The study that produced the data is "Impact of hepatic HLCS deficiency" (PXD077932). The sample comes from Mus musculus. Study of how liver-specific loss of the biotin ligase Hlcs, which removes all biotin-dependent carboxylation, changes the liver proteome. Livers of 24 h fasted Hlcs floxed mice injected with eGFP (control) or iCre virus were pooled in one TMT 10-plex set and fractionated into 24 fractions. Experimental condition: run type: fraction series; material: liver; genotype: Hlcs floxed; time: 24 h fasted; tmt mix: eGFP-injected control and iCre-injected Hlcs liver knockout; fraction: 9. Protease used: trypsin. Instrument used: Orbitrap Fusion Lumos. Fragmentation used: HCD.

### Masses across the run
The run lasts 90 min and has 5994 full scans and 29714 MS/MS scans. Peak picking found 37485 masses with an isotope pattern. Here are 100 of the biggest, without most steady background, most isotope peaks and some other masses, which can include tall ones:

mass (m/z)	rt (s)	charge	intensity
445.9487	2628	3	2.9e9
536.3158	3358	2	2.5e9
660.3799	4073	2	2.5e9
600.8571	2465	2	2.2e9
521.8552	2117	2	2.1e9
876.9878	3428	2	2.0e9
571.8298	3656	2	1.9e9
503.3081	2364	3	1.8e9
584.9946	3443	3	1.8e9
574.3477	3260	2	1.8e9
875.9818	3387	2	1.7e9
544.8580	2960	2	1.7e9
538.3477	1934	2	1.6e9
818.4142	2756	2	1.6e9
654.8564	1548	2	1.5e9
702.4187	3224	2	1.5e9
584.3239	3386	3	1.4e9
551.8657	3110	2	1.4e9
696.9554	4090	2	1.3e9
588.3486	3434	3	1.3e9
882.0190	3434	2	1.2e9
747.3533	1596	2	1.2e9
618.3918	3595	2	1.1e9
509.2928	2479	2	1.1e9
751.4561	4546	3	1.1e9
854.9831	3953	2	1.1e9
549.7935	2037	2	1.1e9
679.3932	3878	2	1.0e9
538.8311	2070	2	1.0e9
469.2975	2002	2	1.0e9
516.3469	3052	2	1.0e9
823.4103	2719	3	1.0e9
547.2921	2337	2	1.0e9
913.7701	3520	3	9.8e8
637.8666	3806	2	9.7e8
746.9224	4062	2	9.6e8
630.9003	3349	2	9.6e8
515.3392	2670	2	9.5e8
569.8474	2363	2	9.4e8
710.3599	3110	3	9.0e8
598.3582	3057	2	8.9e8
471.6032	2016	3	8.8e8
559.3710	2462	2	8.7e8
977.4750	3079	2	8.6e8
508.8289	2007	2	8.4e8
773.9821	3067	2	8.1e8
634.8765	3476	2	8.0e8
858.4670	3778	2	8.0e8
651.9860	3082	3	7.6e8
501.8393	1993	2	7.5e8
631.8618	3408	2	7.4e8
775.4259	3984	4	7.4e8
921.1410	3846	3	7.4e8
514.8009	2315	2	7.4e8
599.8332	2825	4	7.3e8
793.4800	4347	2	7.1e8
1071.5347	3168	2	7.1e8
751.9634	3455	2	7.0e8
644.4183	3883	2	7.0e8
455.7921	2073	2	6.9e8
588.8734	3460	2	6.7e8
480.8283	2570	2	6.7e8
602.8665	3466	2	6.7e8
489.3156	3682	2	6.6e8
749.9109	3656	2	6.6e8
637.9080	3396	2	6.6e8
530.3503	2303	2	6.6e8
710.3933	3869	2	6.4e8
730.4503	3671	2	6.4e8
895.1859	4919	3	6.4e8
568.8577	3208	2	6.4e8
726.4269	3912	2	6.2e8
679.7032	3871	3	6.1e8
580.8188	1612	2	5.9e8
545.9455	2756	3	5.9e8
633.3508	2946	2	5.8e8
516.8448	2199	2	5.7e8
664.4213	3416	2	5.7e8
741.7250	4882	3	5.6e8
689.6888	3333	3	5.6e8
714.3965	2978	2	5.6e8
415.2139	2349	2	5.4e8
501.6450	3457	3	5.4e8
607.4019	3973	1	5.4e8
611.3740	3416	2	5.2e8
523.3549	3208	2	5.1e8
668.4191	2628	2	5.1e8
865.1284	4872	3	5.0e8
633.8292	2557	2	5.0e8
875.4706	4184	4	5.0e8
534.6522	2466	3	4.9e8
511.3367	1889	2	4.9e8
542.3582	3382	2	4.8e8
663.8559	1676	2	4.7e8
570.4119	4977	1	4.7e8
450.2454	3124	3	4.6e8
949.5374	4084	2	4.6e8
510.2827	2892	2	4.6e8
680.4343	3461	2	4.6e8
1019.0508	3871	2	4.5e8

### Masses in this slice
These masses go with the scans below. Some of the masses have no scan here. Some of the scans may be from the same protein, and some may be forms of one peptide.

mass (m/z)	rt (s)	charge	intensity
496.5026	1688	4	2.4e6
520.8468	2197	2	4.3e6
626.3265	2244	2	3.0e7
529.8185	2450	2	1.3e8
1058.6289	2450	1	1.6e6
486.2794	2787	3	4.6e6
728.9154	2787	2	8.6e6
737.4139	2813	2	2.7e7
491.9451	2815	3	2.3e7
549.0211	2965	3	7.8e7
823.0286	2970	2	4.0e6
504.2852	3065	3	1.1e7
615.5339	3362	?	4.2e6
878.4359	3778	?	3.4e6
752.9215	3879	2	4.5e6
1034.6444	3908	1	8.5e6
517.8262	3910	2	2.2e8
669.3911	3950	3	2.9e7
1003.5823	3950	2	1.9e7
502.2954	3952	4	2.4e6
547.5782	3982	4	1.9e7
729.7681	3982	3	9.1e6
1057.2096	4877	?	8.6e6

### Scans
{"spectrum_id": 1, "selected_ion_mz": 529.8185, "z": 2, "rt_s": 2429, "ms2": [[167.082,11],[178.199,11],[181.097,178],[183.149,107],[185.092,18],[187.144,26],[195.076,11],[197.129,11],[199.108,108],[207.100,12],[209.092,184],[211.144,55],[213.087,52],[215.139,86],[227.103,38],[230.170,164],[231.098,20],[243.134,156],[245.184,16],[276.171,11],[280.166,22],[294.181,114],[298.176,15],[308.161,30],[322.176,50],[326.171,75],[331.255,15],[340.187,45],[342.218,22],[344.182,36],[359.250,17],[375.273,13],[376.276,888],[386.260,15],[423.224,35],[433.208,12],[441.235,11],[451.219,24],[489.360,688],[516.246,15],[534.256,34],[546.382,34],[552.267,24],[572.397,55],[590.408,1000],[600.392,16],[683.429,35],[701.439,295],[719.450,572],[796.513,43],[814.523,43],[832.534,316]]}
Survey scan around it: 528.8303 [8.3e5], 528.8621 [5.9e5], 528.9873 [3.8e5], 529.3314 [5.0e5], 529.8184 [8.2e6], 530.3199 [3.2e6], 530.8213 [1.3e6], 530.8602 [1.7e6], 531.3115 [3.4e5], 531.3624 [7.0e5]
Call: EPLETLK(+229.16) (0.99)
From: Mitochondrial amidoxime reducing component 2 (Mtarc2, Q922Q1) (or a close relative)
Assigned peaks: [(183.149, "internal-PL-CO"), (187.144, "internal-TL-CO"), (197.129, "internal-TL-H2O"), (199.108, "a2"), (209.092, "b2-H2O"), (211.144, "internal-PL"), (213.087, "internal-ET-H2O"), (215.139, "internal-TL"), (227.103, "b2"), (230.170, "whole tag"), (231.098, "internal-ET"), (243.134, "internal-LE"), (322.176, "b3-H2O"), (326.171, "internal-LET-H2O"), (340.187, "b3"), (344.182, "internal-LET"), (359.250, "y1-NH3"), (376.276, "y1"), (441.235, "internal-PLET"), (451.219, "b4-H2O"), (489.360, "y2"), (552.267, "b5-H2O"), (572.397, "y3-H2O"), (590.408, "y3"), (701.439, "y4-H2O"), (719.450, "y4"), (814.523, "y5-H2O"), (832.534, "y5")]

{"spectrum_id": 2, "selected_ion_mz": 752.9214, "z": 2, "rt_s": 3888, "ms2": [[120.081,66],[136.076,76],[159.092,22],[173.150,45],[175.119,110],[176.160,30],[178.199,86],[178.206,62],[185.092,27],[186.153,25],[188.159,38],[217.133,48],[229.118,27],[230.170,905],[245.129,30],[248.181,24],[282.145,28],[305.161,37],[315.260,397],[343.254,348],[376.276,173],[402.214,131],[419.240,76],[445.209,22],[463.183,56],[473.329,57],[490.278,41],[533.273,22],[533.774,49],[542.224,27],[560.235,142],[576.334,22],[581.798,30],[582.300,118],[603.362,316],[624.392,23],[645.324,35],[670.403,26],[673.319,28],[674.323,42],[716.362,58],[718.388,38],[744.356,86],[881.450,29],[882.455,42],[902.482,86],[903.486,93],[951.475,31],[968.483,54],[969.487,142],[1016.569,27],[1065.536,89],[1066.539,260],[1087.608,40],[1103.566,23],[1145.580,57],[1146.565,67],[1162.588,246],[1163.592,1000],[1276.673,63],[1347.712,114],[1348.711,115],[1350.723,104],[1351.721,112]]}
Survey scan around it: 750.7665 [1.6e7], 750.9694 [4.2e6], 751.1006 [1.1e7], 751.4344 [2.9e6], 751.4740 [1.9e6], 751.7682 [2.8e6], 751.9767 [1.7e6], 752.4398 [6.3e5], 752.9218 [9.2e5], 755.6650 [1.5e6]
Call: (+229.16)-LPPSYDLAPFR (0.99)
From: Peroxisomal sarcosine oxidase (Pipox, Q9D826)
Assigned peaks: [(120.081, "imm F"), (136.076, "imm Y"), (175.119, "y1"), (230.170, "whole tag"), (282.145, "internal-PPS"), (305.161, "y2-NH3"), (315.260, "a1"), (343.254, "b1"), (402.214, "y3-NH3"), (419.240, "y3"), (445.209, "internal-PPSY"), (463.183, "internal-PSYD"), (490.278, "y4"), (533.273, "y9++"), (560.235, "internal-PPSYD"), (581.798, "y10++"), (603.362, "y5"), (624.392, "b4"), (673.319, "internal-PPSYDL"), (718.388, "y6"), (881.450, "y7"), (902.482, "b6"), (903.486, "b6 isotope"), (968.483, "y8"), (1065.536, "y9"), (1162.588, "y10")]

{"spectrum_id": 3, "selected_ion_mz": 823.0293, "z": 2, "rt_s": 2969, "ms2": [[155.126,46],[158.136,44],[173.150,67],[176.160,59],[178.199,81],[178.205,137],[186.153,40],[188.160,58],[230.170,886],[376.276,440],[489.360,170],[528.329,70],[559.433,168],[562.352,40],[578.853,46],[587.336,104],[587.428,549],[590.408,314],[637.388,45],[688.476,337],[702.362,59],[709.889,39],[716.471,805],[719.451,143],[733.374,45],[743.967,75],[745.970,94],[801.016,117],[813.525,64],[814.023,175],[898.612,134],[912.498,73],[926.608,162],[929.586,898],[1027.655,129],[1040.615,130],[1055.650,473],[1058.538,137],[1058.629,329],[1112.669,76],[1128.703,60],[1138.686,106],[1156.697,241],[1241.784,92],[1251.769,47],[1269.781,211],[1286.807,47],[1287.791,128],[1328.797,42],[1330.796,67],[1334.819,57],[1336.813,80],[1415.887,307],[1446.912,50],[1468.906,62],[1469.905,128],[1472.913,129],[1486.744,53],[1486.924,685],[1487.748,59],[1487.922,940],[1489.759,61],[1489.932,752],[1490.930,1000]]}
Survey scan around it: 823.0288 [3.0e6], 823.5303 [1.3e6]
Against scan 1, this peptide measures about 586.42 Da heavier. Shared peaks include that scan's y1, y2, y3 and y4. Shifted by that mass: scan 1's b2 to 813.525 (b3 here), b3 to 926.608 (b4 here).
Call: (+229.16)-K(+229.16)EPLETLK(+229.16) (0.99)
From: Mitochondrial amidoxime reducing component 2 (Mtarc2, Q922Q1) (or a close relative)
Assigned peaks: [(230.170, "whole tag"), (376.276, "y1"), (489.360, "y2"), (528.329, "b5++"), (559.433, "a1"), (578.853, "b6++"), (587.428, "b1"), (590.408, "y3"), (688.476, "a2"), (716.471, "b2"), (719.451, "y4"), (813.525, "b3"), (814.023, "p-H2O++"), (898.612, "a4"), (926.608, "b4"), (929.586, "y6"), (1027.655, "a5"), (1040.615, "y7-H2O"), (1055.650, "b5"), (1058.629, "y7"), (1128.703, "a6"), (1138.686, "b6-H2O"), (1156.697, "b6"), (1241.784, "a7"), (1251.769, "b7-H2O"), (1269.781, "b7")]

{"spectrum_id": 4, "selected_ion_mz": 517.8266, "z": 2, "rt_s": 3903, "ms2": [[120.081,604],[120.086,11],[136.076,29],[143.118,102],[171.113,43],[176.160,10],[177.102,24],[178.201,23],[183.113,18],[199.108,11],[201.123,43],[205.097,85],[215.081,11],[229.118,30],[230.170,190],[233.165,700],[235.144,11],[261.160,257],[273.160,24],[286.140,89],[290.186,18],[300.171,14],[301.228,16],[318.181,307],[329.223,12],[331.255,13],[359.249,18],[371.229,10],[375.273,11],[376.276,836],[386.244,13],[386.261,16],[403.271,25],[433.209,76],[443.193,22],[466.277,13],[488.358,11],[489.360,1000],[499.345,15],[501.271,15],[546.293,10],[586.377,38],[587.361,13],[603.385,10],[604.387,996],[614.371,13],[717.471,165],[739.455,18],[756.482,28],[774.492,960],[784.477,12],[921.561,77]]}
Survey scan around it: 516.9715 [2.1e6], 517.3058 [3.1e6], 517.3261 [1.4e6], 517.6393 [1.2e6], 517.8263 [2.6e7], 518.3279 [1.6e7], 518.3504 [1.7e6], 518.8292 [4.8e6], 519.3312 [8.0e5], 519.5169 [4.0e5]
Call: LFGLDIK(+229.16) (0.95)
From: Mitochondrial amidoxime reducing component 2 (Mtarc2, Q922Q1) (or a close relative)
Assigned peaks: [(120.081, "imm F"), (143.118, "internal-GL-CO"), (171.113, "internal-GL"), (177.102, "internal-FG-CO"), (201.123, "internal-LD-CO"), (205.097, "internal-FG"), (229.118, "internal-LD"), (230.170, "whole tag"), (233.165, "a2"), (261.160, "b2"), (286.140, "internal-GLD"), (290.186, "a3"), (300.171, "b3-H2O"), (318.181, "b3"), (359.249, "y1-NH3"), (376.276, "y1"), (433.209, "internal-FGLD"), (489.360, "y2"), (546.293, "b5"), (586.377, "y3-H2O"), (587.361, "y3-NH3"), (604.387, "y3"), (717.471, "y4"), (756.482, "y5-H2O"), (774.492, "y5"), (921.561, "y6")]

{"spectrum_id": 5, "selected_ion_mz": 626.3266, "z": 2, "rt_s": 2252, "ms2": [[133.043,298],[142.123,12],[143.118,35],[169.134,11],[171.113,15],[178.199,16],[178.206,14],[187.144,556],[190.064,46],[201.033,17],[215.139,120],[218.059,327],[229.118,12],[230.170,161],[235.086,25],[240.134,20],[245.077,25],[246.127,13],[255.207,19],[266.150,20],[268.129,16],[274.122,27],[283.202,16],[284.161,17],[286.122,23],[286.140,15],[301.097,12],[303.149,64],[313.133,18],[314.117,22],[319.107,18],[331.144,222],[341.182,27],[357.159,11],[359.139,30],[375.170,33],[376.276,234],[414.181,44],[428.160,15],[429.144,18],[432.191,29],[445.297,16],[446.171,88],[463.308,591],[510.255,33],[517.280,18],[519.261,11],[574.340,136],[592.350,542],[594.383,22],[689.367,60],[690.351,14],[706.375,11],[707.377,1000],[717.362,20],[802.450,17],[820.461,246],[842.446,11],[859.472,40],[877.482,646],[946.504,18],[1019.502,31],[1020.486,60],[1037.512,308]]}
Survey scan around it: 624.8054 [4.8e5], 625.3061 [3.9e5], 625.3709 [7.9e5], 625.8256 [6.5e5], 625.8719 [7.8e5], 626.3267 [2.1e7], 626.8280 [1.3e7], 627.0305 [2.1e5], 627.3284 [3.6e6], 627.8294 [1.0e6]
Call: TLC(+57.02)GLDESK(+229.16) (0.99)
From: Lon protease homolog, mitochondrial (Lonp1, Q8CGK3)
Assigned peaks: [(133.043, "imm C(cam)"), (143.118, "internal-GL-CO"), (171.113, "internal-GL"), (187.144, "a2"), (190.064, "internal-C(+57.02)G-CO"), (215.139, "b2"), (218.059, "internal-C(+57.02)G"), (229.118, "internal-LD"), (230.170, "whole tag"), (245.077, "internal-DE"), (246.127, "internal-LC(+57.02)-CO"), (274.122, "internal-LC(+57.02)"), (286.140, "internal-GLD"), (331.144, "internal-LC(+57.02)G"), (357.159, "b3-H2O"), (375.170, "b3"), (376.276, "y1"), (414.181, "b4-H2O"), (432.191, "b4"), (445.297, "y2-H2O"), (446.171, "internal-C(+57.02)GLD"), (463.308, "y2"), (510.255, "y7-H2O++"), (519.261, "y7++"), (574.340, "y3-H2O"), (592.350, "y3"), (689.367, "y4-H2O"), (690.351, "y4-NH3"), (707.377, "y4"), (802.450, "y5-H2O"), (820.461, "y5"), (859.472, "y6-H2O"), (877.482, "y6"), (1019.502, "y7-H2O"), (1020.486, "y7-NH3"), (1037.512, "y7")]

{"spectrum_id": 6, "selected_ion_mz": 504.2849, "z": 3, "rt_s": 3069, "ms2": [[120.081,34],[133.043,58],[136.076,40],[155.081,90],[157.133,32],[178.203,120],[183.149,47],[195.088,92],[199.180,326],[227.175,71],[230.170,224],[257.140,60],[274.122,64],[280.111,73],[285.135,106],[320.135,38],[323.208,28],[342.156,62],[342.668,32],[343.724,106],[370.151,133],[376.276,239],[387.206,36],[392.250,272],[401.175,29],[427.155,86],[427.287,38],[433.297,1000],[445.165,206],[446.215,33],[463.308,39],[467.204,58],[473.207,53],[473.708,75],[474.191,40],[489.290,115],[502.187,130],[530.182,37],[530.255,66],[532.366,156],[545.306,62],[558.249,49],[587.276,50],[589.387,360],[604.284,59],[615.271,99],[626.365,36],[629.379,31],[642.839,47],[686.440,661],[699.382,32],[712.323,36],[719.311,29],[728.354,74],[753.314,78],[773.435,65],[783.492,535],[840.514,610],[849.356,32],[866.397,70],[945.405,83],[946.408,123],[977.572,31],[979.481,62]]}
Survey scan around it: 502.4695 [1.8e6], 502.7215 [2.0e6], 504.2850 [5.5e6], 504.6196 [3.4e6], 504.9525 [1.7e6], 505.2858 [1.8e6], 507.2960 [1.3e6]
Call: ILC(+57.02)FHGPPGVGK(+229.16) (0.99)
From: Lon protease homolog, mitochondrial (Lonp1, Q8CGK3)
Assigned peaks: [(120.081, "imm F"), (133.043, "imm C(cam)"), (155.081, "internal-GP"), (195.088, "internal-HG"), (199.180, "a2"), (227.175, "b2"), (230.170, "whole tag"), (257.140, "internal-FH-CO"), (274.122, "internal-LC(+57.02)"), (285.135, "internal-FH"), (342.156, "internal-FHG"), (343.724, "y5++"), (376.276, "y1"), (387.206, "b3"), (392.250, "y6++"), (433.297, "y2"), (445.165, "internal-C(+57.02)FH"), (489.290, "y8++"), (502.187, "internal-C(+57.02)FHG"), (532.366, "y3"), (558.249, "internal-LC(+57.02)FH"), (589.387, "y4"), (642.839, "y10++"), (686.440, "y5"), (699.382, "y11++"), (728.354, "b6"), (783.492, "y6"), (840.514, "y7"), (977.572, "y8"), (979.481, "b9")]

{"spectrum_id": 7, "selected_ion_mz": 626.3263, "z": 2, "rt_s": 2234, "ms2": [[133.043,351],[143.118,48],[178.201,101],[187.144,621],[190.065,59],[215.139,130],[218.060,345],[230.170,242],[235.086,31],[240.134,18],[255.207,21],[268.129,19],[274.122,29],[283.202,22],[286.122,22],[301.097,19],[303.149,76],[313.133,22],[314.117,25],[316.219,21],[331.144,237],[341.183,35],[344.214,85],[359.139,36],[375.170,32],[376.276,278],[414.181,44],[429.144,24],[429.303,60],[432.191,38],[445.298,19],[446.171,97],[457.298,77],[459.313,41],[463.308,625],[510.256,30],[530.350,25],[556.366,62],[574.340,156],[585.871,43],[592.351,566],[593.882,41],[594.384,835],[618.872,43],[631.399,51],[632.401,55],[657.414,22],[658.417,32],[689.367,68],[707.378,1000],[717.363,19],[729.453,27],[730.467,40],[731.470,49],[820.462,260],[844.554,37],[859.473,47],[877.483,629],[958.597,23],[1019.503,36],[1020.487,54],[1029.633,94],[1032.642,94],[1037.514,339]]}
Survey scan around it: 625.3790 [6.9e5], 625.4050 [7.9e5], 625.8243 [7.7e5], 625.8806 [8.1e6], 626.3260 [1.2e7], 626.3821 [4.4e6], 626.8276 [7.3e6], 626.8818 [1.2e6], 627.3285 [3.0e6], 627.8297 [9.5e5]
The same precursor as scan 5 and at about the same time. Recurring here: that scan's b4, y1, y2, y3, y4, y5, y6 and y7.
Call: TLC(+57.02)GLDESK(+229.16) (0.99)
From: Lon protease homolog, mitochondrial (Lonp1, Q8CGK3)
Assigned peaks: [(133.043, "imm C(cam)"), (187.144, "a2"), (190.065, "internal-C(+57.02)G-CO"), (215.139, "b2"), (218.060, "internal-C(+57.02)G"), (230.170, "whole tag"), (274.122, "internal-LC(+57.02)"), (331.144, "internal-LC(+57.02)G"), (375.170, "b3"), (376.276, "y1"), (414.181, "b4-H2O"), (432.191, "b4"), (445.298, "y2-H2O"), (446.171, "internal-C(+57.02)GLD"), (463.308, "y2"), (510.256, "y7-H2O++"), (574.340, "y3-H2O"), (592.351, "y3"), (689.367, "y4-H2O"), (707.378, "y4"), (820.462, "y5"), (859.473, "y6-H2O"), (877.483, "y6"), (1019.503, "y7-H2O"), (1020.487, "y7-NH3"), (1037.514, "y7")]

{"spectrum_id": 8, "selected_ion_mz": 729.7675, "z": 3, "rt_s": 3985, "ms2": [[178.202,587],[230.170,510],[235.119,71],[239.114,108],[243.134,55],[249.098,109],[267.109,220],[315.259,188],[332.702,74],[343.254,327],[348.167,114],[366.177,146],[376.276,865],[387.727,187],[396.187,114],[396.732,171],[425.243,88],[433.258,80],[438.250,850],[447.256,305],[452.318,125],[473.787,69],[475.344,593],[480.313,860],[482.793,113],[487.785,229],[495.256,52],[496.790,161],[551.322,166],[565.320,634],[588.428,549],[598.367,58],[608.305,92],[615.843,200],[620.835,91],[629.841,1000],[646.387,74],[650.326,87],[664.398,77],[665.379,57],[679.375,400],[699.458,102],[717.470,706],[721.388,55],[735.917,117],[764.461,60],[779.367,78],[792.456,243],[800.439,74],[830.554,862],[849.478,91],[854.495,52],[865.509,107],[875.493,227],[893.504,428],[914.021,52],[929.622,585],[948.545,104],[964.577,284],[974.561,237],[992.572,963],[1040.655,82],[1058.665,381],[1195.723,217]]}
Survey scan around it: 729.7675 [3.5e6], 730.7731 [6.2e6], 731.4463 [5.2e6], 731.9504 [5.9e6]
Call: (+229.16)-IHPSQTVHEVLELVK(+229.16) (0.99)
From: N-fatty-acyl-amino acid synthase/hydrolase PM20D1 (Pm20d1, Q8C165)
Assigned peaks: [(230.170, "whole tag"), (235.119, "internal-HP"), (239.114, "internal-HE-CO"), (243.134, "internal-LE"), (249.098, "internal-HE-H2O"), (267.109, "internal-HE"), (315.259, "a1"), (332.702, "b4++"), (343.254, "b1"), (348.167, "internal-VHE-H2O"), (366.177, "internal-VHE"), (376.276, "y1"), (387.727, "b5-H2O++"), (396.732, "b5++"), (438.250, "b6-H2O++"), (447.256, "b6++"), (452.318, "a2"), (475.344, "y2"), (480.313, "b2"), (487.785, "b7-H2O++"), (496.790, "b7++"), (565.320, "b8++"), (588.428, "y3"), (598.367, "y8++"), (620.835, "b9-H2O++"), (629.841, "b9++"), (646.387, "b4-H2O"), (650.326, "internal-PSQTVH"), (664.398, "b4"), (679.375, "b10++"), (699.458, "y4-H2O"), (717.470, "y4"), (735.917, "b11++"), (764.461, "a5"), (792.456, "b5"), (800.439, "b12++"), (830.554, "y5"), (854.495, "y13++"), (865.509, "a6"), (875.493, "b6-H2O"), (893.504, "b6"), (914.021, "y14-H2O++"), (929.622, "y6"), (964.577, "a7"), (974.561, "b7-H2O"), (992.572, "b7"), (1040.655, "y7-H2O"), (1058.665, "y7"), (1195.723, "y8")]

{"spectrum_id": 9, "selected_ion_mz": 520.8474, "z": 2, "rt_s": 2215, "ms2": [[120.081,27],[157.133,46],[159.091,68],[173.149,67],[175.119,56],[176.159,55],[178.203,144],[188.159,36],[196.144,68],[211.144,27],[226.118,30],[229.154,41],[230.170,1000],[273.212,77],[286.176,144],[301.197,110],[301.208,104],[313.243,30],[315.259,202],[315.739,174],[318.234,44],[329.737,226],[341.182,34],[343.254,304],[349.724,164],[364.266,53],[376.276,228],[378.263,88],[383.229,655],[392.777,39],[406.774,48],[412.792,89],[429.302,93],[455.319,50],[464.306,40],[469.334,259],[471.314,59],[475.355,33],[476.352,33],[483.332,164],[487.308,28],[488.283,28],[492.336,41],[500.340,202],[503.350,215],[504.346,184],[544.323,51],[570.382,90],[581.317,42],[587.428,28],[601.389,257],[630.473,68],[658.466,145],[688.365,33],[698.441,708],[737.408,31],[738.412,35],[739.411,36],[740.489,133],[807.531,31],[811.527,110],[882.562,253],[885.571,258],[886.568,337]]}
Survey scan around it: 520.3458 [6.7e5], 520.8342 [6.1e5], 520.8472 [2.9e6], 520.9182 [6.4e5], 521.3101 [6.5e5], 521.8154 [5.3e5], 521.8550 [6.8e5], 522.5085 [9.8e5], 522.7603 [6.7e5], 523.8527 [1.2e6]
Call: no reliable match

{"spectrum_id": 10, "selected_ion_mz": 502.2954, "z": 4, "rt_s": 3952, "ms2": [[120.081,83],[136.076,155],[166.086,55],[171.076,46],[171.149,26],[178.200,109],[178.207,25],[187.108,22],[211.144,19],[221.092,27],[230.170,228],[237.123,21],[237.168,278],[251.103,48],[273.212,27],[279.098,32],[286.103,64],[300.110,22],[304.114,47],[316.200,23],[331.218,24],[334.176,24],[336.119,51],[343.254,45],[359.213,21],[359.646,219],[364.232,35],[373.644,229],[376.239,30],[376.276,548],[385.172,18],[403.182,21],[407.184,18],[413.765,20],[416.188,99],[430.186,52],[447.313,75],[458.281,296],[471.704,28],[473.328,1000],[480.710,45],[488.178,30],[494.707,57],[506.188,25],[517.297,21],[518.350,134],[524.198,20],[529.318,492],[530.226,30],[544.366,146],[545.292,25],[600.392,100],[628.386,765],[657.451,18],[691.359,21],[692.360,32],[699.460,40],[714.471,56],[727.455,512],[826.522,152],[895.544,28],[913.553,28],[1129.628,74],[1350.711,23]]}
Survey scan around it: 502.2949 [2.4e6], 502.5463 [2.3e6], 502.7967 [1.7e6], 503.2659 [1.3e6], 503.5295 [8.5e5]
Call: (+229.16)-LDAVVVSTDYGLAPK(+229.16) (0.99)
From: Arylacetamide deacetylase (Aadac, Q99PG0)
Assigned peaks: [(136.076, "imm Y"), (187.108, "internal-VS"), (221.092, "internal-YG"), (230.170, "whole tag"), (237.168, "y2++"), (251.103, "internal-DY-CO"), (279.098, "internal-DY"), (286.103, "internal-STD-H2O"), (304.114, "internal-STD"), (334.176, "internal-YGL"), (336.119, "internal-DYG"), (343.254, "b1"), (376.276, "y1"), (403.182, "internal-VSTD"), (458.281, "b2"), (473.328, "y2"), (529.318, "b3"), (544.366, "y3"), (600.392, "a4"), (628.386, "b4"), (657.451, "y4"), (699.460, "a5"), (714.471, "y5"), (727.455, "b5"), (826.522, "b6"), (895.544, "b7-H2O"), (913.553, "b7"), (1129.628, "b9")]

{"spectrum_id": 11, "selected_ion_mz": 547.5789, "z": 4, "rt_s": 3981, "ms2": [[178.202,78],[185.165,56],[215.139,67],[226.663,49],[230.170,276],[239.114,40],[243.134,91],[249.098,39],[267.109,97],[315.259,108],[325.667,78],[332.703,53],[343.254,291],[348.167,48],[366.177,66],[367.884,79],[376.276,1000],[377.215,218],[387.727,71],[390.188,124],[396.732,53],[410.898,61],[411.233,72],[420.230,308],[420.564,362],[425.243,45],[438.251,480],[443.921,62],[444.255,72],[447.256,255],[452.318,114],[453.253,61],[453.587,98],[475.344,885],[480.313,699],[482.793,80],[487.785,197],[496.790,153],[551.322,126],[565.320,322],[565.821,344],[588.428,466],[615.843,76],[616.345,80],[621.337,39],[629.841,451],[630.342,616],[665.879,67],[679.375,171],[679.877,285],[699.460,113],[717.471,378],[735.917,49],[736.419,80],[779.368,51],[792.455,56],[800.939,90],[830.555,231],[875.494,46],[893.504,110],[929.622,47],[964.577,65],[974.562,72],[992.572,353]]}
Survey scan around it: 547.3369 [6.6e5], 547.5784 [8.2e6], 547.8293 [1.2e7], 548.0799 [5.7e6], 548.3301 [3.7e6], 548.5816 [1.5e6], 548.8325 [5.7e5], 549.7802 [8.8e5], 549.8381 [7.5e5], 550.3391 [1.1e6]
Same neutral mass as scan 8, at another charge and at about the same time. The peaks in common include scan 8's b10++, b11++, y1, y2, y3, y4, y5 and y6.
Call: (+229.16)-IHPSQTVHEVLELVK(+229.16) (0.99)
From: N-fatty-acyl-amino acid synthase/hydrolase PM20D1 (Pm20d1, Q8C165)
Assigned peaks: [(215.139, "internal-LE-CO"), (230.170, "whole tag"), (239.114, "internal-HE-CO"), (243.134, "internal-LE"), (249.098, "internal-HE-H2O"), (267.109, "internal-HE"), (315.259, "a1"), (332.703, "b4++"), (343.254, "b1"), (348.167, "internal-VHE-H2O"), (366.177, "internal-VHE"), (376.276, "y1"), (377.215, "b8+++"), (387.727, "b5-H2O++"), (396.732, "b5++"), (420.230, "b9+++"), (420.564, "b9+++ isotope"), (438.251, "b6-H2O++"), (447.256, "b6++"), (452.318, "a2"), (453.253, "b10+++"), (453.587, "b10+++ isotope"), (475.344, "y2"), (480.313, "b2"), (487.785, "b7-H2O++"), (496.790, "b7++"), (565.320, "b8++"), (565.821, "b8++ isotope"), (588.428, "y3"), (629.841, "b9++"), (630.342, "b9++ isotope"), (679.375, "b10++"), (699.460, "y4-H2O"), (717.471, "y4"), (735.917, "b11++"), (736.419, "b11++ isotope"), (792.455, "b5"), (830.555, "y5"), (875.494, "b6-H2O"), (893.504, "b6"), (929.622, "y6"), (964.577, "a7"), (974.562, "b7-H2O"), (992.572, "b7")]

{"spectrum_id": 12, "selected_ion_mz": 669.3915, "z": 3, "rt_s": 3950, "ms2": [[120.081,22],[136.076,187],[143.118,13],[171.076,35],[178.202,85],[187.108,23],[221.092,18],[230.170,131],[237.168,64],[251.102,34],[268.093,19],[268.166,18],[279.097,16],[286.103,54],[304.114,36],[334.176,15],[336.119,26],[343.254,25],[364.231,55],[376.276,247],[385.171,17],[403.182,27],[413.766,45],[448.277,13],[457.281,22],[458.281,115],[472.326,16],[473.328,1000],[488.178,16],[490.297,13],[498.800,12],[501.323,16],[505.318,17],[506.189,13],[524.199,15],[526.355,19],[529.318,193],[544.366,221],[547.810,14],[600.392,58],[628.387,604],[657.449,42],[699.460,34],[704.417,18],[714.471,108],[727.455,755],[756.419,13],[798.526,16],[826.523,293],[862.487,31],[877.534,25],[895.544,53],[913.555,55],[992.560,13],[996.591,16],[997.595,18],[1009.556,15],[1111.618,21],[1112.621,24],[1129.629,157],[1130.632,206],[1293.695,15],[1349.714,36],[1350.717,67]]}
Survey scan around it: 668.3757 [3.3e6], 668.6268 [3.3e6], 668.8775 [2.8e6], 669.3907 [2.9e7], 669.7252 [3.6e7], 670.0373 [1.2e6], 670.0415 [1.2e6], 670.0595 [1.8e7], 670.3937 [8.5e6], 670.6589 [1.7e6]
Same neutral mass as scan 10, in a different charge state and at about the same time. Recurring here: scan 10's b7, b9, y1, y2, y2++, y3, y4 and y5.
Call: (+229.16)-LDAVVVSTDYGLAPK(+229.16) (0.99)
From: Arylacetamide deacetylase (Aadac, Q99PG0)
Assigned peaks: [(136.076, "imm Y"), (187.108, "internal-VS"), (221.092, "internal-YG"), (230.170, "whole tag"), (237.168, "y2++"), (251.102, "internal-DY-CO"), (279.097, "internal-DY"), (286.103, "internal-STD-H2O"), (304.114, "internal-STD"), (334.176, "internal-YGL"), (336.119, "internal-DYG"), (343.254, "b1"), (376.276, "y1"), (403.182, "internal-VSTD"), (458.281, "b2"), (473.328, "y2"), (501.323, "a3"), (526.355, "y3-H2O"), (529.318, "b3"), (544.366, "y3"), (600.392, "a4"), (628.387, "b4"), (657.449, "y4"), (699.460, "a5"), (714.471, "y5"), (727.455, "b5"), (798.526, "a6"), (826.523, "b6"), (877.534, "y6"), (895.544, "b7-H2O"), (913.555, "b7"), (992.560, "y7"), (996.591, "b8-H2O"), (997.595, "b8-H2O isotope"), (1111.618, "b9-H2O"), (1112.621, "b9-H2O isotope"), (1129.629, "b9"), (1130.632, "b9 isotope"), (1349.714, "b11")]
Probably mixed in: (+229.16)-FVLDSAFLEGGHEK(+229.16) [z=3] - y2 505.318, b4 704.417, y5 756.419, b6 862.487, b7 1009.556

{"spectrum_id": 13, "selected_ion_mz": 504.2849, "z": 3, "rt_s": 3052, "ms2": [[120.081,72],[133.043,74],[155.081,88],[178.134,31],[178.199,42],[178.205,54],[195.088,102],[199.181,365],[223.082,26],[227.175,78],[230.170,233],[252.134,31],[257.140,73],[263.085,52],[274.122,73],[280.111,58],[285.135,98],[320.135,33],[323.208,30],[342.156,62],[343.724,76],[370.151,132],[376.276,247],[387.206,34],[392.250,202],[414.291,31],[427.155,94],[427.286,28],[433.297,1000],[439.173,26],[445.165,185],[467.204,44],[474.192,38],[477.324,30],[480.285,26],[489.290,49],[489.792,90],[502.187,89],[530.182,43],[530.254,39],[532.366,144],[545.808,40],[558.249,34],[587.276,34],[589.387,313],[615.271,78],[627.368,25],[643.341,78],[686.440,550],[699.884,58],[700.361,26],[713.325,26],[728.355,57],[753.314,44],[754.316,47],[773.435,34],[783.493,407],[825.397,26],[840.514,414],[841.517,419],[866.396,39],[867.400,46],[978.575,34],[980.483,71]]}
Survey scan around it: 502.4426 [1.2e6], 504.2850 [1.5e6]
The same precursor as scan 6 and at about the same time. The peaks in common include that scan's y3, y4, y5, y5++, y6, y6++, y7 and y8++.
Call: ILC(+57.02)FHGPPGVGK(+229.16) (0.99)
From: Lon protease homolog, mitochondrial (Lonp1, Q8CGK3)
Assigned peaks: [(120.081, "imm F"), (133.043, "imm C(cam)"), (155.081, "internal-GP"), (195.088, "internal-HG"), (199.181, "a2"), (227.175, "b2"), (230.170, "whole tag"), (252.134, "internal-GPP"), (257.140, "internal-FH-CO"), (274.122, "internal-LC(+57.02)"), (285.135, "internal-FH"), (342.156, "internal-FHG"), (343.724, "y5++"), (376.276, "y1"), (387.206, "b3"), (392.250, "y6++"), (433.297, "y2"), (445.165, "internal-C(+57.02)FH"), (489.290, "y8++"), (502.187, "internal-C(+57.02)FHG"), (532.366, "y3"), (558.249, "internal-LC(+57.02)FH"), (589.387, "y4"), (686.440, "y5"), (700.361, "a6"), (728.355, "b6"), (783.493, "y6"), (840.514, "y7"), (841.517, "y7 isotope")]

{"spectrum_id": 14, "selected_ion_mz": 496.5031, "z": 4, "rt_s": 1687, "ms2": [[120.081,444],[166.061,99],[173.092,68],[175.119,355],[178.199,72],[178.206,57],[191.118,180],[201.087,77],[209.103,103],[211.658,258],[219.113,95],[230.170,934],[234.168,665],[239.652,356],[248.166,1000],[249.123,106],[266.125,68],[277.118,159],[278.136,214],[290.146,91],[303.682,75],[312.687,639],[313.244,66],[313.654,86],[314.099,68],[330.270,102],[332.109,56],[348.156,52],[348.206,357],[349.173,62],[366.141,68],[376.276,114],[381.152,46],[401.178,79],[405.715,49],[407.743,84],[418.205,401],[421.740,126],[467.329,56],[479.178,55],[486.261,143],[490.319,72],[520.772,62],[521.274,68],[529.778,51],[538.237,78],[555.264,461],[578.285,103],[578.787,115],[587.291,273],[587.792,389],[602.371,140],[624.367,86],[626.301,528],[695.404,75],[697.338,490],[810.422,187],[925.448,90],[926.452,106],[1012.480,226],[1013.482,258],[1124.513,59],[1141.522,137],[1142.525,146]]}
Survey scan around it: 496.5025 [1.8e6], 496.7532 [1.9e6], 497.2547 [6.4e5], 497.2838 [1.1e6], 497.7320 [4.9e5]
Call: (+229.16)-KHEAFESDLAAHQDR (0.99)
From: Alpha-actinin-1 (Actn1, Q7TPR4) (or a close relative)
Assigned peaks: [(120.081, "imm F"), (173.092, "internal-EA-CO"), (175.119, "y1"), (191.118, "internal-AF-CO"), (201.087, "internal-EA"), (209.103, "internal-AH"), (219.113, "internal-AF"), (230.170, "whole tag"), (239.652, "b2-NH3++"), (248.166, "b2++"), (249.123, "internal-FE-CO"), (266.125, "internal-HQ"), (277.118, "internal-FE"), (278.136, "y4++"), (290.146, "y2"), (303.682, "b3-H2O++"), (312.687, "b3++"), (313.654, "y5++"), (314.099, "internal-ESD-H2O"), (330.270, "a1"), (332.109, "internal-ESD"), (348.156, "internal-EAF"), (348.206, "b4++"), (349.173, "y6++"), (381.152, "internal-HQD"), (401.178, "y3-NH3"), (405.715, "y7++"), (418.205, "y3"), (421.740, "b5++"), (467.329, "a2"), (479.178, "internal-FESD"), (486.261, "b6++"), (520.772, "b7-H2O++"), (521.274, "b7-H2O++ isotope"), (529.778, "b7++"), (538.237, "y4-NH3"), (555.264, "y4"), (578.285, "b8-H2O++"), (578.787, "b8-H2O++ isotope"), (587.291, "b8++"), (587.792, "b8++ isotope"), (624.367, "b3"), (626.301, "y5"), (695.404, "b4"), (697.338, "y6"), (810.422, "y7"), (925.448, "y8"), (926.452, "y8 isotope"), (1012.480, "y9"), (1013.482, "y9 isotope"), (1141.522, "y10"), (1142.525, "y10 isotope")]

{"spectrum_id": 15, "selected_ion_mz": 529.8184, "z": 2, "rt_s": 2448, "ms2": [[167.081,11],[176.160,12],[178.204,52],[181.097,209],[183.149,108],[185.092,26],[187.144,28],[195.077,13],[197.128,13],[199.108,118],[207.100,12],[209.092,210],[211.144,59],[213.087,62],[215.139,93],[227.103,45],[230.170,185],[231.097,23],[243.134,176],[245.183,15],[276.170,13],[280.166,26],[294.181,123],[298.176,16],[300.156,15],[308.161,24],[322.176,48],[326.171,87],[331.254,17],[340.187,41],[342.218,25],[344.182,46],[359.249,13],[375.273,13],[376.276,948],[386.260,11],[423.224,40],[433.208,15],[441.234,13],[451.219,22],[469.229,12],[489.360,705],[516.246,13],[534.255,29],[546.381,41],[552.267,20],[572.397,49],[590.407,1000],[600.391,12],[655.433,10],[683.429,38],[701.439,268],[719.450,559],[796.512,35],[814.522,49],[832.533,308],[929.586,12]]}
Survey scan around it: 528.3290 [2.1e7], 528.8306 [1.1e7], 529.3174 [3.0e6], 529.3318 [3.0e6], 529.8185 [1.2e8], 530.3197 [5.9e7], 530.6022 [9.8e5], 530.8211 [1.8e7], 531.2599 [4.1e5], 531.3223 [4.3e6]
The same precursor as scan 1 and at about the same time. The peaks in common include that scan's b2, b3, y1, y2, y3, y4 and y5.
Call: EPLETLK(+229.16) (0.99)
From: Mitochondrial amidoxime reducing component 2 (Mtarc2, Q922Q1) (or a close relative)
Assigned peaks: [(183.149, "internal-PL-CO"), (187.144, "internal-TL-CO"), (197.128, "internal-TL-H2O"), (199.108, "a2"), (209.092, "b2-H2O"), (211.144, "internal-PL"), (213.087, "internal-ET-H2O"), (215.139, "internal-TL"), (227.103, "b2"), (230.170, "whole tag"), (231.097, "internal-ET"), (243.134, "internal-LE"), (322.176, "b3-H2O"), (326.171, "internal-LET-H2O"), (340.187, "b3"), (344.182, "internal-LET"), (359.249, "y1-NH3"), (376.276, "y1"), (441.234, "a4"), (451.219, "b4-H2O"), (469.229, "b4"), (489.360, "y2"), (552.267, "b5-H2O"), (572.397, "y3-H2O"), (590.407, "y3"), (701.439, "y4-H2O"), (719.450, "y4"), (814.522, "y5-H2O"), (832.533, "y5"), (929.586, "y6")]

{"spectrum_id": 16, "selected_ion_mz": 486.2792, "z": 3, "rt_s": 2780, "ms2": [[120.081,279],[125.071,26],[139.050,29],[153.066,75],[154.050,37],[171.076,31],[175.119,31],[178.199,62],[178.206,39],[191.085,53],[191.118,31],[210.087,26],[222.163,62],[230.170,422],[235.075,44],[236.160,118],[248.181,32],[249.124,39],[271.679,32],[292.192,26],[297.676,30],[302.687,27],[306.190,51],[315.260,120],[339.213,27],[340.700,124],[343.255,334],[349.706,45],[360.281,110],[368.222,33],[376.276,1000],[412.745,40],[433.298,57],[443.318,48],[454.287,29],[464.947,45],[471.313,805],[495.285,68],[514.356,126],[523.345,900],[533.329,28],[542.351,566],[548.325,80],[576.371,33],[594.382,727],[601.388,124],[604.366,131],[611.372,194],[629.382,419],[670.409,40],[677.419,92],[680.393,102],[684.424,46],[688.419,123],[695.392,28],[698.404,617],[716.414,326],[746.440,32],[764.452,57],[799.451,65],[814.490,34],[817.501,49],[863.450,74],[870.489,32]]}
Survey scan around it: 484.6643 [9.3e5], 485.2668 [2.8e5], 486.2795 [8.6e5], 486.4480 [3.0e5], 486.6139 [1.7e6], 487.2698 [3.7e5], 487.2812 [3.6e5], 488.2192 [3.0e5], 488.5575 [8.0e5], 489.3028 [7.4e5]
Call: (+229.16)-IQASSM(+15.99)AFK(+229.16) (0.99)
From: Transgelin-2 (Tagln2, Q9WVA4)
Assigned peaks: [(120.081, "imm F"), (230.170, "whole tag"), (235.075, "internal-SM(+15.99)"), (315.260, "a1"), (343.255, "b1"), (376.276, "y1"), (443.318, "a2"), (454.287, "b2-NH3"), (464.947, "p-CH4SO+++"), (471.313, "b2"), (514.356, "a3"), (523.345, "y2"), (542.351, "b3"), (576.371, "y3-H2O"), (594.382, "y3"), (601.388, "a4"), (611.372, "b4-H2O"), (629.382, "b4"), (677.419, "y4-CH4SO"), (688.419, "a5"), (698.404, "b5-H2O"), (716.414, "b5"), (764.452, "y5-CH4SO"), (799.451, "b6-CH4SO"), (863.450, "b6"), (870.489, "b7-CH4SO")]

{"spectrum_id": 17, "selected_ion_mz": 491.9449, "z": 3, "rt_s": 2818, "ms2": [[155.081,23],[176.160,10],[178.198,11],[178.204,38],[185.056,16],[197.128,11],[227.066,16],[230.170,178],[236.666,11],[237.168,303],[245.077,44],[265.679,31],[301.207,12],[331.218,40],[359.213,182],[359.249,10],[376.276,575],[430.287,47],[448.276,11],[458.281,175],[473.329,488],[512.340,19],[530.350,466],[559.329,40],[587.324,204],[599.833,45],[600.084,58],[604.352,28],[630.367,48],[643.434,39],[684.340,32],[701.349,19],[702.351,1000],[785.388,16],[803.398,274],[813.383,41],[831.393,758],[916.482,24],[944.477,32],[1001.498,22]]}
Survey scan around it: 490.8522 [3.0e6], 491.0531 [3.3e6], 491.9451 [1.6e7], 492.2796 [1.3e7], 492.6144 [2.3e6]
Call: (+229.16)-EVEDELGPK(+229.16) (0.99)
From: Lon protease homolog, mitochondrial (Lonp1, Q8CGK3)
Assigned peaks: [(155.081, "internal-GP"), (227.066, "internal-ED-H2O"), (230.170, "whole tag"), (237.168, "y2++"), (245.077, "internal-ED"), (265.679, "y3++"), (331.218, "a1"), (359.213, "b1"), (359.249, "y1-NH3"), (376.276, "y1"), (430.287, "a2"), (458.281, "b2"), (473.329, "y2"), (512.340, "y3-H2O"), (530.350, "y3"), (559.329, "a3"), (587.324, "b3"), (643.434, "y4"), (684.340, "b4-H2O"), (702.351, "b4"), (803.398, "a5"), (813.383, "b5-H2O"), (831.393, "b5"), (916.482, "a6"), (944.477, "b6"), (1001.498, "b7")]

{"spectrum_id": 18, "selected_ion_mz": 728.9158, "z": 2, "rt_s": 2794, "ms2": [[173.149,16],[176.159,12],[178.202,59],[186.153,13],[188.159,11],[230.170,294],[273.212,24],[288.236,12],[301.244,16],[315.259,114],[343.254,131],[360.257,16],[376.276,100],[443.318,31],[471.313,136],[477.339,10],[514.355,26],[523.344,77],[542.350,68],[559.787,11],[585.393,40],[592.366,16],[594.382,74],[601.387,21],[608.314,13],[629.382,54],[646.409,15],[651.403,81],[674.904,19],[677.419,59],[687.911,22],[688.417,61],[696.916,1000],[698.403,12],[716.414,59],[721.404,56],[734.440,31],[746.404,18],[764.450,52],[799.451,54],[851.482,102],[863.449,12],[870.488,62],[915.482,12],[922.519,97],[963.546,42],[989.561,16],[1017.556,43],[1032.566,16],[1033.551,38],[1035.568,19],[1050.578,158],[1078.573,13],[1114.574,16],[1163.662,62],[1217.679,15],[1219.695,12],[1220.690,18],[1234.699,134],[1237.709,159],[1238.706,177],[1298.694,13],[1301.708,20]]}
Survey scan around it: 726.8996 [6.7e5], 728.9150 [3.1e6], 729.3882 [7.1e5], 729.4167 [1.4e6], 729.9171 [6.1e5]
Same neutral mass as scan 16, at another charge and at about the same time. The peaks in common include scan 16's b2, b3, b4, b5, b6, y1, y2 and y3.
Call: (+229.16)-IQASSM(+15.99)AFK(+229.16) (0.99)
From: Transgelin-2 (Tagln2, Q9WVA4)
Assigned peaks: [(230.170, "whole tag"), (315.259, "a1"), (343.254, "b1"), (376.276, "y1"), (443.318, "a2"), (471.313, "b2"), (514.355, "a3"), (523.344, "y2"), (542.350, "b3"), (594.382, "y3"), (601.387, "a4"), (629.382, "b4"), (677.419, "y4-CH4SO"), (688.417, "a5"), (696.916, "p-CH4SO++"), (698.403, "b5-H2O"), (716.414, "b5"), (764.450, "y5-CH4SO"), (799.451, "b6-CH4SO"), (851.482, "y6-CH4SO"), (863.449, "b6"), (870.488, "b7-CH4SO"), (915.482, "y6"), (922.519, "y7-CH4SO"), (1017.556, "b8-CH4SO"), (1050.578, "y8-CH4SO"), (1114.574, "y8")]

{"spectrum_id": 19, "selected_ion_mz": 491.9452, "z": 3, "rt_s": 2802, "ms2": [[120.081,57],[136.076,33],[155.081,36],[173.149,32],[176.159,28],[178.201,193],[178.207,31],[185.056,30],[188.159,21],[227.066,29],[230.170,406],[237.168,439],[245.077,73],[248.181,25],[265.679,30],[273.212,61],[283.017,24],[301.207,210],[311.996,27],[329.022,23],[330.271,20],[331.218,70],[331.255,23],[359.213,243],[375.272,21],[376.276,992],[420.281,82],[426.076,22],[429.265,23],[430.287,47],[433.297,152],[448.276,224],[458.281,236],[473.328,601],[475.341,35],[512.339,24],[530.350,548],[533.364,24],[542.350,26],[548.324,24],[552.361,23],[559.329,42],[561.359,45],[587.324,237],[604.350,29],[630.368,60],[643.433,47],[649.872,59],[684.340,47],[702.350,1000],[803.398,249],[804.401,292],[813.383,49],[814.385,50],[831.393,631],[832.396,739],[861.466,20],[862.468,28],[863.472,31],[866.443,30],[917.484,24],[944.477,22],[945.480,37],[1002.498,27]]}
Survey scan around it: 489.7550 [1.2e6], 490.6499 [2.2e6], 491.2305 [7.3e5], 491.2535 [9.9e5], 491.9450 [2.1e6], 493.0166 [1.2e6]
Same precursor as scan 17 and at about the same time. Shared peaks include scan 17's b5, b6, y1, y2, y2++, y3, y3++ and y4.
Call: (+229.16)-EVEDELGPK(+229.16) (0.99)
From: Lon protease homolog, mitochondrial (Lonp1, Q8CGK3)
Assigned peaks: [(155.081, "internal-GP"), (227.066, "internal-ED-H2O"), (230.170, "whole tag"), (237.168, "y2++"), (245.077, "internal-ED"), (265.679, "y3++"), (331.218, "a1"), (359.213, "b1"), (376.276, "y1"), (430.287, "a2"), (458.281, "b2"), (473.328, "y2"), (512.339, "y3-H2O"), (530.350, "y3"), (559.329, "a3"), (587.324, "b3"), (643.433, "y4"), (684.340, "b4-H2O"), (702.350, "b4"), (803.398, "a5"), (813.383, "b5-H2O"), (814.385, "b5-H2O isotope"), (831.393, "b5"), (944.477, "b6")]

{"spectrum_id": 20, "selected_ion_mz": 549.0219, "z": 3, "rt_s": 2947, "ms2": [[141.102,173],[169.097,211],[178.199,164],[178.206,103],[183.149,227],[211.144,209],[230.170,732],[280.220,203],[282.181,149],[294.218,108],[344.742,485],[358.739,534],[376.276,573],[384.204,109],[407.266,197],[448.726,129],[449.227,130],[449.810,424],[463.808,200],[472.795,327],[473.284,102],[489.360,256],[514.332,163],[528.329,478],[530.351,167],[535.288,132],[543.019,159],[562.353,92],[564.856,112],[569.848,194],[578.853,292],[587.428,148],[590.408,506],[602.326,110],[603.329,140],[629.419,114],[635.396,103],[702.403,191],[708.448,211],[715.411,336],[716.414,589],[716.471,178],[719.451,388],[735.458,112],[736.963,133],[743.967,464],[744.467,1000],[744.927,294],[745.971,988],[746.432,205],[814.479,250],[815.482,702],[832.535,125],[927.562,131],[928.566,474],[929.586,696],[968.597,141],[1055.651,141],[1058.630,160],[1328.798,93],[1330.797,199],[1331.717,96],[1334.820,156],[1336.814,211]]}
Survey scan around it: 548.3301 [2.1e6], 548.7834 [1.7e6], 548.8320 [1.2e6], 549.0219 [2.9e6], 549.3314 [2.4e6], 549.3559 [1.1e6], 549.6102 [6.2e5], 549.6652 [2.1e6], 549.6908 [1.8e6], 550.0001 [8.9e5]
The same neutral mass as scan 3, at another charge and at about the same time. Shared peaks include scan 3's b5++, b6++, y1, y2, y3, y4, y6 and y7.
Call: (+229.16)-K(+229.16)EPLETLK(+229.16) (0.99)
From: Mitochondrial amidoxime reducing component 2 (Mtarc2, Q922Q1) (or a close relative)
Assigned peaks: [(230.170, "whole tag"), (294.218, "b1++"), (358.739, "b2++"), (376.276, "y1"), (407.266, "b3++"), (463.808, "b4++"), (489.360, "y2"), (528.329, "b5++"), (543.019, "p-H2O+++"), (569.848, "b6-H2O++"), (578.853, "b6++"), (587.428, "b1"), (590.408, "y3"), (635.396, "b7++"), (716.471, "b2"), (719.451, "y4"), (832.535, "y5"), (929.586, "y6"), (1055.651, "b5"), (1058.630, "y7")]

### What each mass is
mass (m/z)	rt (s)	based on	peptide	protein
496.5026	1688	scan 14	(+229.16)-KHEAFESDLAAHQDR	Actn1 (or a close relative)
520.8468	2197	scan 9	not assigned	-
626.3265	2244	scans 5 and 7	TLC(+57.02)GLDESK(+229.16)	Lonp1
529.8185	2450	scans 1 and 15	EPLETLK(+229.16)	Mtarc2 (or a close relative)
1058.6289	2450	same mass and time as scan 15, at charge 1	EPLETLK(+229.16)	Mtarc2 (or a close relative)
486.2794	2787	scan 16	(+229.16)-IQASSM(+15.99)AFK(+229.16)	Tagln2
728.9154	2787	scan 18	(+229.16)-IQASSM(+15.99)AFK(+229.16)	Tagln2
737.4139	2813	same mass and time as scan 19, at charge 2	(+229.16)-EVEDELGPK(+229.16)	Lonp1
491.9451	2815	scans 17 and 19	(+229.16)-EVEDELGPK(+229.16)	Lonp1
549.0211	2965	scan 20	(+229.16)-K(+229.16)EPLETLK(+229.16)	Mtarc2 (or a close relative)
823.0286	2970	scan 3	(+229.16)-K(+229.16)EPLETLK(+229.16)	Mtarc2 (or a close relative)
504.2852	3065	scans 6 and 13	ILC(+57.02)FHGPPGVGK(+229.16)	Lonp1
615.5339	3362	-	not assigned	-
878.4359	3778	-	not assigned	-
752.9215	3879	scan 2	(+229.16)-LPPSYDLAPFR	Pipox
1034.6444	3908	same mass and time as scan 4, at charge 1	LFGLDIK(+229.16)	Mtarc2 (or a close relative)
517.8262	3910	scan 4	LFGLDIK(+229.16)	Mtarc2 (or a close relative)
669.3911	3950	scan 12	(+229.16)-LDAVVVSTDYGLAPK(+229.16)	Aadac
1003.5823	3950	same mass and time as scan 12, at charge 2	(+229.16)-LDAVVVSTDYGLAPK(+229.16)	Aadac
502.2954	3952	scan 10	(+229.16)-LDAVVVSTDYGLAPK(+229.16)	Aadac
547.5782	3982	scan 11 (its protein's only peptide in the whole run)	(+229.16)-IHPSQTVHEVLELVK(+229.16)	Pm20d1 (rests on one peptide)
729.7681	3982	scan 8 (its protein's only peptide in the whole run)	(+229.16)-IHPSQTVHEVLELVK(+229.16)	Pm20d1 (rests on one peptide)
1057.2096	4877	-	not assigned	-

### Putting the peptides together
- Scans 1, 3, 4, 15 and 20: 3 peptides of Mitochondrial amidoxime reducing component 2 (Mtarc2, Q922Q1). These scans cover residues 150-156 and 289-296 of its 338 residues. Each could also come from a close relative.
- Scans 5, 6, 7, 13, 17 and 19: 3 peptides of Lon protease homolog, mitochondrial (Lonp1, Q8CGK3). These scans cover residues 234-242, 507-518 and 669-677 of its 949 residues.